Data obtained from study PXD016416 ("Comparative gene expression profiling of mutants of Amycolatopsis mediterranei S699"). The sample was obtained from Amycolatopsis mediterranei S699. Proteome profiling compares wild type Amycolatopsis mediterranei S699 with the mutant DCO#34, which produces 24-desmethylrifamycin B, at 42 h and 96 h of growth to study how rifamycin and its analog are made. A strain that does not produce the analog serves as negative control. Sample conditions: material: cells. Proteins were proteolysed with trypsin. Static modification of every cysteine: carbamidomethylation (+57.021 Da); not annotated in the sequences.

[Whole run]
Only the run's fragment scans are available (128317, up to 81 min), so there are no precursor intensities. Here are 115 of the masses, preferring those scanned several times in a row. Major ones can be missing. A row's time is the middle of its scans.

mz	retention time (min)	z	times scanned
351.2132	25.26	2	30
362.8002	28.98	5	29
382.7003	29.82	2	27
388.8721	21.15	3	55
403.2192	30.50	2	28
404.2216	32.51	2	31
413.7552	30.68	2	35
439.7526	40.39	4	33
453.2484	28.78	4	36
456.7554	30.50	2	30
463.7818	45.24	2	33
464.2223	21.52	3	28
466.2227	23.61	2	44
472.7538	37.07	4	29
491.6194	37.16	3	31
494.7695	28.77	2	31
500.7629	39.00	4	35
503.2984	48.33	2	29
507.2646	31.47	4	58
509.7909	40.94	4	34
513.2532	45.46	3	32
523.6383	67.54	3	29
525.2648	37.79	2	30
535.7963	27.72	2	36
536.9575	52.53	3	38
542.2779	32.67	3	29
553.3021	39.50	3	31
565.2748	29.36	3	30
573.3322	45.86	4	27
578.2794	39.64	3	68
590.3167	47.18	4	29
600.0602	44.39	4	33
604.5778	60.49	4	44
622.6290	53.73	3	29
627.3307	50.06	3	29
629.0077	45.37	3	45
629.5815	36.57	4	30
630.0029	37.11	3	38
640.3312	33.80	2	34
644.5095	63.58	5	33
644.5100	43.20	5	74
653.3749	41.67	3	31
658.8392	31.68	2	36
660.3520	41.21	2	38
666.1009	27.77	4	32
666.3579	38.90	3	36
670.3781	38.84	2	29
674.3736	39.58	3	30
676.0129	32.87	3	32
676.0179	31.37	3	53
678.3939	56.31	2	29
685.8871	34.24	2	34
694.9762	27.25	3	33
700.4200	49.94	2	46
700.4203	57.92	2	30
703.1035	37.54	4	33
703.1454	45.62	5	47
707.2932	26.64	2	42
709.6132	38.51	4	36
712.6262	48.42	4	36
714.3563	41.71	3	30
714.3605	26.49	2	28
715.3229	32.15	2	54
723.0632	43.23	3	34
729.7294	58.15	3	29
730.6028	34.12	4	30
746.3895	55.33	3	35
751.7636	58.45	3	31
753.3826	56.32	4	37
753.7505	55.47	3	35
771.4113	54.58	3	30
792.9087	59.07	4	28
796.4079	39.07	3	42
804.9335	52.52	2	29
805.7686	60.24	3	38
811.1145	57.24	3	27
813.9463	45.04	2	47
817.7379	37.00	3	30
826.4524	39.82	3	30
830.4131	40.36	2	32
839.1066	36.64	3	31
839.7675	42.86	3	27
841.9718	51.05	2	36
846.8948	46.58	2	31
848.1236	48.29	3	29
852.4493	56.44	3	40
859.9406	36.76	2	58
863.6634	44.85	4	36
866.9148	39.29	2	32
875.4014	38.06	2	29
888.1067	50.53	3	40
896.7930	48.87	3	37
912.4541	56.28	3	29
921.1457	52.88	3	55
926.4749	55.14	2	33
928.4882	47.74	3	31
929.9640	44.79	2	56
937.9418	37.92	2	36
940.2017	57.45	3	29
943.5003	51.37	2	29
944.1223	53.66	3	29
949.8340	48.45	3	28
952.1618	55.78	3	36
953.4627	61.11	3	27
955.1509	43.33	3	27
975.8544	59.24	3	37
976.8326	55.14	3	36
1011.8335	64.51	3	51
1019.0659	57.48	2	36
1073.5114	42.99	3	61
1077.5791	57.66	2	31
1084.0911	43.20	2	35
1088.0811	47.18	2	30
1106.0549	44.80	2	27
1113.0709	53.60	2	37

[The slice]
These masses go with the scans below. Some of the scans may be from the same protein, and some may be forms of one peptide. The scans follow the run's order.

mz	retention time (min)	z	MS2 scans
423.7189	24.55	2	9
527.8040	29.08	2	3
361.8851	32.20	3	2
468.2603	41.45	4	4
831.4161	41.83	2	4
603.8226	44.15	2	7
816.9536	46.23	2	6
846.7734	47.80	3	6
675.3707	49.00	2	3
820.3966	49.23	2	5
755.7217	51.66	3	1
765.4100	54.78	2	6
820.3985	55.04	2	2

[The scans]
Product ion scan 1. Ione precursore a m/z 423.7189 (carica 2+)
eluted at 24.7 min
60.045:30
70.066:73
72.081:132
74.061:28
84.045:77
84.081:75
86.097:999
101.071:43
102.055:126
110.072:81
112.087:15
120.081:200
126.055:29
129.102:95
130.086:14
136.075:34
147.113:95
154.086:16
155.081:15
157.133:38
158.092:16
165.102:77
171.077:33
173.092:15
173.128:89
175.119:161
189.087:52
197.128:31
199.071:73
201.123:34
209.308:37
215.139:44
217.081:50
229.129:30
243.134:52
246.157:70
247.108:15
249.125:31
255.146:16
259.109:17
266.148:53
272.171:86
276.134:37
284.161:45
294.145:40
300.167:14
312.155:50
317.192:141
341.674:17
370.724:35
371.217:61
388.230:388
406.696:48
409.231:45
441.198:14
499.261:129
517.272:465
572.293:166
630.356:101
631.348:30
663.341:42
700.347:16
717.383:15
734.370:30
Peak identities:
- imm(L/I), 86.097
- y5, 517.272
- y4, 388.230
- y1, 175.119
- y3, 317.192
- y5-H2O, 499.261
- a1, 102.055
- y6, 630.356
- internal-SI-CO, 173.128
- imm(E-H2O), 84.045
- b2-H2O, 199.071
- y2, 246.157
- internal-IE, 243.134
- a2, 189.087
- b3-H2O, 312.155
- b2, 217.081
- internal-IE-CO, 215.139
- internal-SI, 201.123
- imm(S), 60.045
- y2-NH3, 229.129
- y1-NH3, 158.092
- y7, 717.383
- imm(R-NH3), 112.087
- y3-NH3, 300.167
- b4-H2O, 441.198
Best candidate: ESIEAAAR, probability 0.99

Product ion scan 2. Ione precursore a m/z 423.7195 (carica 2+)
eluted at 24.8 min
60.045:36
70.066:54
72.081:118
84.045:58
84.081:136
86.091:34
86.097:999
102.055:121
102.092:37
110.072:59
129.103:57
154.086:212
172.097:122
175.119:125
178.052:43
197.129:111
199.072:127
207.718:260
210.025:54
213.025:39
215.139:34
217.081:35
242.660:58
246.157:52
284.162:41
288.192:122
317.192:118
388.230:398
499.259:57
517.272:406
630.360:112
The same precursor as scan 1 and at about the same time. Recurring here: scan 1's b2, y1, y2, y3, y4, y5 and y6.
Peak identities:
- imm(L/I), 86.097
- y5, 517.272
- y4, 388.230
- b2-H2O, 199.072
- y1, 175.119
- a1, 102.055
- y3, 317.192
- y6, 630.360
- imm(E-H2O), 84.045
- y5-H2O, 499.259
- y2, 246.157
- imm(S), 60.045
- b2, 217.081
Best candidate: ESIEAAAR, probability 0.99

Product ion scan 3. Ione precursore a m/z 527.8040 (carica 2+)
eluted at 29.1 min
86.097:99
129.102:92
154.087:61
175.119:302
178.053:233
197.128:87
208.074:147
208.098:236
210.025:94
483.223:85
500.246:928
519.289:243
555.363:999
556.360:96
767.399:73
Peak identities:
- y5, 555.363
- b4, 500.246
- y1, 175.119
- precursor-NH3²⁺, 519.289
- imm(L/I), 86.097
- b4-NH3, 483.223
- b7, 767.399
Best candidate: RVEDPAVLR, probability 0.90

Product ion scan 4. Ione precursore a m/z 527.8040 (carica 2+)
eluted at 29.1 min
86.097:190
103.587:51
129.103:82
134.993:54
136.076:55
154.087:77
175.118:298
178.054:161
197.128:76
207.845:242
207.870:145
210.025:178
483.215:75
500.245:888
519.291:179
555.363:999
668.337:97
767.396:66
Same precursor as scan 3 and at about the same time. Recurring here: scan 3's b4, b7, y1 and y5.
Peak identities:
- y5, 555.363
- b4, 500.245
- y1, 175.118
- imm(L/I), 86.097
- precursor-NH3²⁺, 519.291
- b6, 668.337
- b4-NH3, 483.215
- b7, 767.396
Best candidate: RVEDPAVLR, probability 0.99

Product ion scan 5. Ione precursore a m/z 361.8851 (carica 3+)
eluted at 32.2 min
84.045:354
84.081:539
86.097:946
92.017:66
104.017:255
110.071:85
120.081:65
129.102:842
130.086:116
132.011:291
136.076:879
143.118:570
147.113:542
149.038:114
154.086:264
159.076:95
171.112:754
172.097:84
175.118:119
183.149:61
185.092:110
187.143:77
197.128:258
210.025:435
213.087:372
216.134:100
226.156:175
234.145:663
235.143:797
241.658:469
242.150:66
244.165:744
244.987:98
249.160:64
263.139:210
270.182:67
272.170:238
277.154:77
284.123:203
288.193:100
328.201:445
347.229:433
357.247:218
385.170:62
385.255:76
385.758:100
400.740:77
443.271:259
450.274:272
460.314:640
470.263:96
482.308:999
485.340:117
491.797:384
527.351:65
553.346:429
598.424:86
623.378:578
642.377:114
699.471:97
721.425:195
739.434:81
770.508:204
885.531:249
Peak identities:
- imm(L/I), 86.097
- y1-H2O, 129.102
- a2, 171.112
- y2, 244.165
- y1, 147.113
- imm(K-NH3), 84.081
- y9³⁺, 328.201
- y9²⁺, 491.797
- y8²⁺, 443.271
- y8, 885.531
- y3, 357.247
- y7, 770.508
- internal-PDA, 284.123
- y2-H2O, 226.156
- y4, 485.340
- y1-NH3, 130.086
- y7²⁺, 385.758
- y6, 699.471
- y5, 598.424
- b4, 385.170
Best candidate: TPDATLKLPK, probability 0.99

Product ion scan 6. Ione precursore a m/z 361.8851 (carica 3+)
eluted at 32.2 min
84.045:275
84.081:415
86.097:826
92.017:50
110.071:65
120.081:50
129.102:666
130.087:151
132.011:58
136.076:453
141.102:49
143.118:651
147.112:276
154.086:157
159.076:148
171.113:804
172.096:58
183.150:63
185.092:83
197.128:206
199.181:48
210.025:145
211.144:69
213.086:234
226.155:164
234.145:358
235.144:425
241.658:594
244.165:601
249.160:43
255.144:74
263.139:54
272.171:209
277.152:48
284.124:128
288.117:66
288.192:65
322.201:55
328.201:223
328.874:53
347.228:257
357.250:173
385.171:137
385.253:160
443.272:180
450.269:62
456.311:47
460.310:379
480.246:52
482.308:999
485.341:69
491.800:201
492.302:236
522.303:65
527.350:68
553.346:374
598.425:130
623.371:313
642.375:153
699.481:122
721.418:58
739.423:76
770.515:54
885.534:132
The same precursor as scan 5 and at about the same time. Shared peaks include scan 5's y4, y5, y6, y7, y8, y8²⁺, y9²⁺ and y9³⁺.
Peak identities:
- imm(L/I), 86.097
- a2, 171.113
- y1-H2O, 129.102
- y2, 244.165
- imm(K-NH3), 84.081
- y1, 147.112
- y9²⁺ isotope, 492.302
- y9³⁺, 328.201
- y9²⁺, 491.800
- y8²⁺, 443.272
- y3, 357.250
- y2-H2O, 226.155
- y1-NH3, 130.087
- b4, 385.171
- y8, 885.534
- y5, 598.425
- internal-PDA, 284.124
- y6, 699.481
- y4, 485.341
- internal-DAT, 288.117
- y7, 770.515
Best candidate: TPDATLKLPK, probability 0.99

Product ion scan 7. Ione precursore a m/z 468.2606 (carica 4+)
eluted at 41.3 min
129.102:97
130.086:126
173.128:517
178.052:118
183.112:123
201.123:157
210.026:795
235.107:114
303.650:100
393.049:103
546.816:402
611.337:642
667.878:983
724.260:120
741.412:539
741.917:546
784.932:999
Peak identities:
- y13²⁺, 784.932
- y11²⁺, 667.878
- y10²⁺, 611.337
- y12²⁺ isotope, 741.917
- y12²⁺, 741.412
- a2, 173.128
- y9²⁺, 546.816
- b2, 201.123
- b2-H2O, 183.112
- internal-SF, 235.107
Best candidate: VTTSFIEERPHLLTAR, probability 0.90

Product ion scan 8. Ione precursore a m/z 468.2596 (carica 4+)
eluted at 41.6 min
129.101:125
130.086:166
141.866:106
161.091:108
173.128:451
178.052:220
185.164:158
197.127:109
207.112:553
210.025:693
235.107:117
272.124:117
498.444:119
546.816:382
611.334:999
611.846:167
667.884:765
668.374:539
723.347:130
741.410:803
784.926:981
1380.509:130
The same precursor as scan 7 and at about the same time. The peaks in common include scan 7's y9²⁺, y10²⁺, y12²⁺ and y13²⁺.
Peak identities:
- y10²⁺, 611.334
- y13²⁺, 784.926
- y12²⁺, 741.410
- internal-SF-CO, 207.112
- a2, 173.128
- y9²⁺, 546.816
- internal-SF, 235.107
Best candidate: VTTSFIEERPHLLTAR, probability 0.90

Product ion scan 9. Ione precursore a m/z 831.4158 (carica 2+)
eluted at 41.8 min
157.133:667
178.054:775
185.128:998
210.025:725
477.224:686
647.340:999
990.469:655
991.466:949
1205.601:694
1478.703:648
Peak identities:
- y6, 647.340
- b2, 185.128
- y4, 477.224
- a2, 157.133
- y9, 990.469
Best candidate: IASGETLDDLGLSQDK, probability 0.90

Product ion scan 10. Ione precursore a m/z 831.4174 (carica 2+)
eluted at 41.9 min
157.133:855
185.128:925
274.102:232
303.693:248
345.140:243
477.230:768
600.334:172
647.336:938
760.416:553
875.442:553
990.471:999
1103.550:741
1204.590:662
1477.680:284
Same precursor as scan 9 and at about the same time. Shared peaks include that scan's b2, y4, y6 and y9.
Peak identities:
- y9, 990.471
- y6, 647.336
- b2, 185.128
- a2, 157.133
- y4, 477.230
- y10, 1103.550
- y11, 1204.590
- y8, 875.442
- y7, 760.416
- y14, 1477.680
- internal-ASGE, 345.140
- internal-SGE, 274.102
Best candidate: IASGETLDDLGLSQDK, probability 0.99

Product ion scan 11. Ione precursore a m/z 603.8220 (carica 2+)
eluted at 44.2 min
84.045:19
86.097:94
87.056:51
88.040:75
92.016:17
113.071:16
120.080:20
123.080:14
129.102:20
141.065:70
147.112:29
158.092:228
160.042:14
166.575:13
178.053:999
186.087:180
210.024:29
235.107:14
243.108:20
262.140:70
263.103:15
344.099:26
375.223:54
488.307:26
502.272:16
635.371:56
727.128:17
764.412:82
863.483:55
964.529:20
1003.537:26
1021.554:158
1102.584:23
Peak identities:
- a2, 158.092
- b2, 186.087
- y9, 1021.554
- imm(L/I), 86.097
- y6, 764.412
- imm(D), 88.040
- y2, 262.140
- y5, 635.371
- y7, 863.483
- y3, 375.223
- a1, 87.056
- y1, 147.112
- y9-H2O, 1003.537
- y4, 488.307
- imm(F), 120.080
- y8, 964.529
- b3, 243.108
- y1-H2O, 129.102
- imm(E-H2O), 84.045
- y9-H2O²⁺, 502.272
Best candidate: NAGTVEFLLDK, probability 0.99

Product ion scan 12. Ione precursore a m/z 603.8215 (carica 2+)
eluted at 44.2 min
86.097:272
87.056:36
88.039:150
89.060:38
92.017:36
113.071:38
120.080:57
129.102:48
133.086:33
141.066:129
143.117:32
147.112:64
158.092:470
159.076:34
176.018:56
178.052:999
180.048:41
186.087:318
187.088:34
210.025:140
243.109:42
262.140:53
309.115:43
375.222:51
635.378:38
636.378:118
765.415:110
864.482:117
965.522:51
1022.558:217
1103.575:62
Same precursor as scan 11 and at about the same time. The peaks in common include that scan's b2, b3, y1, y2, y3 and y5.
Peak identities:
- a2, 158.092
- b2, 186.087
- imm(L/I), 86.097
- imm(D), 88.039
- y1, 147.112
- imm(F), 120.080
- y2, 262.140
- y3, 375.222
- y1-H2O, 129.102
- b3, 243.109
- y5, 635.378
- a1, 87.056
- b2 isotope, 187.088
Best candidate: NAGTVEFLLDK, probability 0.99

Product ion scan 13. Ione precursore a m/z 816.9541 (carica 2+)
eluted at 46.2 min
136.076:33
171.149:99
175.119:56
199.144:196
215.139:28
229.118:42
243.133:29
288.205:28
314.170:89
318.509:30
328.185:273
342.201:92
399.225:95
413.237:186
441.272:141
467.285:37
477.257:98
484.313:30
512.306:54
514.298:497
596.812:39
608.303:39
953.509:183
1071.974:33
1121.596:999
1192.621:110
Peak identities:
- y10, 1121.596
- y4, 514.298
- b3, 328.185
- b2, 199.144
- internal-VELA, 413.237
- y8, 953.509
- b4, 441.272
- y11, 1192.621
- a2, 171.149
- y8²⁺, 477.257
- internal-VEL, 342.201
- internal-ELA, 314.170
- y1, 175.119
- b5, 512.306
- internal-VE, 229.118
- internal-PAPNLD, 608.303
- y11²⁺, 596.812
- a5, 484.313
- internal-EL, 243.133
- y2, 288.205
- internal-EL-CO, 215.139
Best candidate: VVELAPAPNLDPELR, probability 0.99

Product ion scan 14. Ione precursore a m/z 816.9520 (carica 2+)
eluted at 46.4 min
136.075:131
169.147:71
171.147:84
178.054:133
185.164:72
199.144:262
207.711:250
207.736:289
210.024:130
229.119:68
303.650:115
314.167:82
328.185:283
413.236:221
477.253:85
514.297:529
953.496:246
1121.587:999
The same precursor as scan 13 and at about the same time. Shared peaks include scan 13's b2, b3, y4, y8, y8²⁺ and y10.
Peak identities:
- y10, 1121.587
- y4, 514.297
- b3, 328.185
- b2, 199.144
- y8, 953.496
- internal-VELA, 413.236
- y8²⁺, 477.253
- a2, 171.147
- internal-ELA, 314.167
- internal-VE, 229.119
Best candidate: VVELAPAPNLDPELR, probability 0.90

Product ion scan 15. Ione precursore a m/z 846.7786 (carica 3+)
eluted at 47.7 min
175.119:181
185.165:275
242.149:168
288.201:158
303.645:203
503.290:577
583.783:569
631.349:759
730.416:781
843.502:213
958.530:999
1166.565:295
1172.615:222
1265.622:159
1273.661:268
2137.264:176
Peak identities:
- y8, 958.530
- y6, 730.416
- y5, 631.349
- y4, 503.290
- b10²⁺, 583.783
- b10, 1166.565
- y11, 1273.661
- y10, 1172.615
- y7, 843.502
- y1, 175.119
- b2, 242.149
- b11, 1265.622
- y2, 288.201
Best candidate: IQVEHTVTEEVTDVDLVQSQLR, probability 0.90

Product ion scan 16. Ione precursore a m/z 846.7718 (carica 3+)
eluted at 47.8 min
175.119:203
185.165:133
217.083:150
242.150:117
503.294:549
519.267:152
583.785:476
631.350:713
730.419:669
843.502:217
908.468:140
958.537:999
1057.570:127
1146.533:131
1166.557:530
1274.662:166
Same precursor as scan 15 and at about the same time. Shared peaks include that scan's b10, b10²⁺, y1, y4, y5, y6, y7 and y8.
Peak identities:
- y8, 958.537
- y5, 631.350
- y6, 730.419
- y4, 503.294
- b10, 1166.557
- b10²⁺, 583.785
- y7, 843.502
- y1, 175.119
- b9²⁺, 519.267
- internal-TD, 217.083
- b8, 908.468
- b2, 242.150
Best candidate: IQVEHTVTEEVTDVDLVQSQLR, probability 0.90

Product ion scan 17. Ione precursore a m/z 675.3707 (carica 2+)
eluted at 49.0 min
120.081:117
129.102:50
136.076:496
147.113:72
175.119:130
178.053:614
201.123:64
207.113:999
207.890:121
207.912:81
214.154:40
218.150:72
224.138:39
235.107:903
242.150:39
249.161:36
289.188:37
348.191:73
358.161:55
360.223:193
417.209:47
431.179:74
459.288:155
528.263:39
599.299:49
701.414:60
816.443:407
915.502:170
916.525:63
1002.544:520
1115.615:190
Peak identities:
- a2, 207.113
- b2, 235.107
- y10, 1002.544
- imm(Y), 136.076
- y8, 816.443
- y4, 360.223
- y11, 1115.615
- y9, 915.502
- y5, 459.288
- internal-SVDE, 431.179
- b3, 348.191
- y2, 218.150
- y1, 147.113
- y2-NH3, 201.123
- y7, 701.414
- internal-DEI, 358.161
- y1-H2O, 129.102
- b4-H2O, 417.209
- internal-VAA, 242.150
- y3, 289.188
Best candidate: AYLSVDEIVAAAK, probability 0.99

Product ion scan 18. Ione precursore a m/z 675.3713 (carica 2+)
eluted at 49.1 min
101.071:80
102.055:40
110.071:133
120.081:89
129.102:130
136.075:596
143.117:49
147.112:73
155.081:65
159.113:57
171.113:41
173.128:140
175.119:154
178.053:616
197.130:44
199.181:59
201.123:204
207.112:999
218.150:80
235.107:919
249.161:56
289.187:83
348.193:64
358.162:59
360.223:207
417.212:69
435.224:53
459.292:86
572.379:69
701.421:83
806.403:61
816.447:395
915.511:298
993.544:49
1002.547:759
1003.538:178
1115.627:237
The same precursor as scan 17 and at about the same time. Shared peaks include scan 17's y3, y4, y5, y7, y8, y9, y10 and y11.
Peak identities:
- a2, 207.112
- b2, 235.107
- y10, 1002.547
- imm(Y), 136.075
- y8, 816.447
- y9, 915.511
- y11, 1115.627
- y4, 360.223
- y2-NH3, 201.123
- y1-H2O, 129.102
- y5, 459.292
- y3, 289.187
- y7, 701.421
- y2, 218.150
- y1, 147.112
- y6, 572.379
- b4-H2O, 417.212
- b3, 348.193
- internal-DEI, 358.162
- b4, 435.224
- internal-VA-CO, 143.117
- internal-VA, 171.113
- imm(E), 102.055
Best candidate: AYLSVDEIVAAAK, probability 0.99

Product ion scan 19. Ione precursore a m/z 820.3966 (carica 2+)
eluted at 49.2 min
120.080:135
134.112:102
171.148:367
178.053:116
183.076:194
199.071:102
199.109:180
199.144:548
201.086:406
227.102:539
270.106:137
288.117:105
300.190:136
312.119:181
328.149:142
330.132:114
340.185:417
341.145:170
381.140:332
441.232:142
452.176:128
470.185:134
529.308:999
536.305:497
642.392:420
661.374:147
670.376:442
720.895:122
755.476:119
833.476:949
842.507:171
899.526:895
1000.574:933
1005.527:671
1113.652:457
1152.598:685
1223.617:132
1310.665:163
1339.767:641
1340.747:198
Peak identities:
- y7, 833.476
- y10, 1152.598
- y9, 1005.527
- y4, 536.305
- b2, 201.086
- b2-H2O, 183.076
- b3-H2O, 312.119
- y12, 1310.665
- internal-GDP, 270.106
- imm(F), 120.080
- b5-H2O, 470.185
- y11, 1223.617
- b3, 330.132
- internal-AES, 288.117
Best candidate: EAESAFGDPTVFLEK, probability 0.99
Likely co-fragmented peptide: VVTPELTGSLLPGVTR, charge 2, m/z 819.97; its peaks: b2 199.144, b3 300.190, y5 529.308, y6 642.392, y7 755.476, y8 842.507, y9 899.526, y10 1000.574

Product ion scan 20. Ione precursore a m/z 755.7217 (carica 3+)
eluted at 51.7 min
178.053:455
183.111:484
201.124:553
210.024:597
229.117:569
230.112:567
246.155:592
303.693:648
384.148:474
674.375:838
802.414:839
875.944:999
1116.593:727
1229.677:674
Peak identities:
- y16²⁺, 875.944
- y15²⁺, 802.414
- y10, 1116.593
- y11, 1229.677
- b2, 229.117
- internal-GTA, 230.112
- a2, 201.124
Best candidate: LDGGTAFSGTEISAHFDSLLVK, probability 0.60 / something else, probability 0.40

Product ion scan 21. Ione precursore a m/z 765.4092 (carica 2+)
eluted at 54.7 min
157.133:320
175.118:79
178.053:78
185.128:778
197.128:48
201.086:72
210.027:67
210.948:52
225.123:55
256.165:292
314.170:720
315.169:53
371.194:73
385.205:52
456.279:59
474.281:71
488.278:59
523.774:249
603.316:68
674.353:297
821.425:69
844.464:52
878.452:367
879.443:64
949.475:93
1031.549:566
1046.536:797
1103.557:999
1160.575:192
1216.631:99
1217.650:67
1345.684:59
Peak identities:
- y10, 1103.557
- y9, 1046.536
- b2, 185.128
- b3, 314.170
- y7, 878.452
- a2, 157.133
- y5, 674.353
- y9²⁺, 523.774
- y11, 1216.631
- y8, 949.475
- y1, 175.118
- internal-AE, 201.086
- y3, 474.281
- y6, 821.425
- y4, 603.316
- y12, 1345.684
Best candidate: LAELGPAGFAEWLR, probability 0.99

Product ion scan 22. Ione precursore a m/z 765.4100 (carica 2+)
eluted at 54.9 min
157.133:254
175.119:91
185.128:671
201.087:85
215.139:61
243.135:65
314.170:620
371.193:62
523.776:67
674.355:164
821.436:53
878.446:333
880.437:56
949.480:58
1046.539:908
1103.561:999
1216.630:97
The same precursor as scan 21 and at about the same time. Shared peaks include that scan's y5, y6, y7, y8, y9, y9²⁺, y10 and y11.
Peak identities:
- y10, 1103.561
- y9, 1046.539
- b2, 185.128
- b3, 314.170
- y7, 878.446
- a2, 157.133
- y5, 674.355
- y11, 1216.630
- y1, 175.119
- internal-AE, 201.087
- y9²⁺, 523.776
- internal-EL, 243.135
- internal-AELG, 371.193
- internal-EL-CO, 215.139
- y8, 949.480
- y6, 821.436
Best candidate: LAELGPAGFAEWLR, probability 0.99

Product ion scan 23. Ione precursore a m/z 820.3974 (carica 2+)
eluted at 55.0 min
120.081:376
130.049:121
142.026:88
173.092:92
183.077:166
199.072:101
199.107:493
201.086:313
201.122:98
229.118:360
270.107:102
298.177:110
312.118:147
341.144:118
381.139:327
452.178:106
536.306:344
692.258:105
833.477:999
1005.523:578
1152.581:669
Same precursor as scan 19, but 6 min later. The peaks in common include that scan's b2, y4, y7, y9 and y10.
Peak identities:
- y7, 833.477
- y10, 1152.581
- y9, 1005.523
- internal-PT, 199.107
- imm(F), 120.081
- y4, 536.306
- b2, 201.086
- b2-H2O, 183.077
- b3-H2O, 312.118
- internal-PTV, 298.177
- internal-GDP, 270.107
- internal-TV, 201.122
- a2, 173.092
Best candidate: EAESAFGDPTVFLEK, probability 0.90

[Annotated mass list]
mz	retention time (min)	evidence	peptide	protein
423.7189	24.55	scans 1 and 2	ESIEAAAR	Pyruvate carboxylase (A0A9R0NT92)
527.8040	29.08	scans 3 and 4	RVEDPAVLR	Pyruvate carboxylase (A0A9R0NT92)
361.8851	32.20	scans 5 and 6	TPDATLKLPK	Pyruvate carboxylase (A0A9R0NT92)
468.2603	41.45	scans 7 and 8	VTTSFIEERPHLLTAR	Pyruvate carboxylase (A0A9R0NT92)
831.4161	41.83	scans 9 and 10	IASGETLDDLGLSQDK	Pyruvate carboxylase (A0A9R0NT92)
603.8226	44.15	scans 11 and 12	NAGTVEFLLDK	Pyruvate carboxylase (A0A9R0NT92)
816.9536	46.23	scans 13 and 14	VVELAPAPNLDPELR	Pyruvate carboxylase (A0A9R0NT92)
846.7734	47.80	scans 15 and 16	IQVEHTVTEEVTDVDLVQSQLR	Pyruvate carboxylase (A0A9R0NT92)
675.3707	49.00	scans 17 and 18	AYLSVDEIVAAAK	Pyruvate carboxylase (A0A9R0NT92)
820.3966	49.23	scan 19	EAESAFGDPTVFLEK	Pyruvate carboxylase (A0A9R0NT92)
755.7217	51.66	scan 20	LDGGTAFSGTEISAHFDSLLVK (uncertain)	Pyruvate carboxylase (A0A9R0NT92), if the peptide is right
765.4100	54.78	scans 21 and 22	LAELGPAGFAEWLR	Pyruvate carboxylase (A0A9R0NT92)
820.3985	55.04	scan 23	EAESAFGDPTVFLEK	Pyruvate carboxylase (A0A9R0NT92)

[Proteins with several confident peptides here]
- Scans 1, 2, 3, 4, 5, 6, 7, 8, 9, 10, 11, 12, 13, 14, 15, 16, 17, 18, 19, 21, 22 and 23: 11 peptides of Pyruvate carboxylase (RAM_08940, A0A9R0NT92). These scans cover residues 60-72, 170-201, 238-252, 270-280, 293-330, 440-455, 483-492 and 507-520 of its 1125 residues. Scan 20 may belong here too.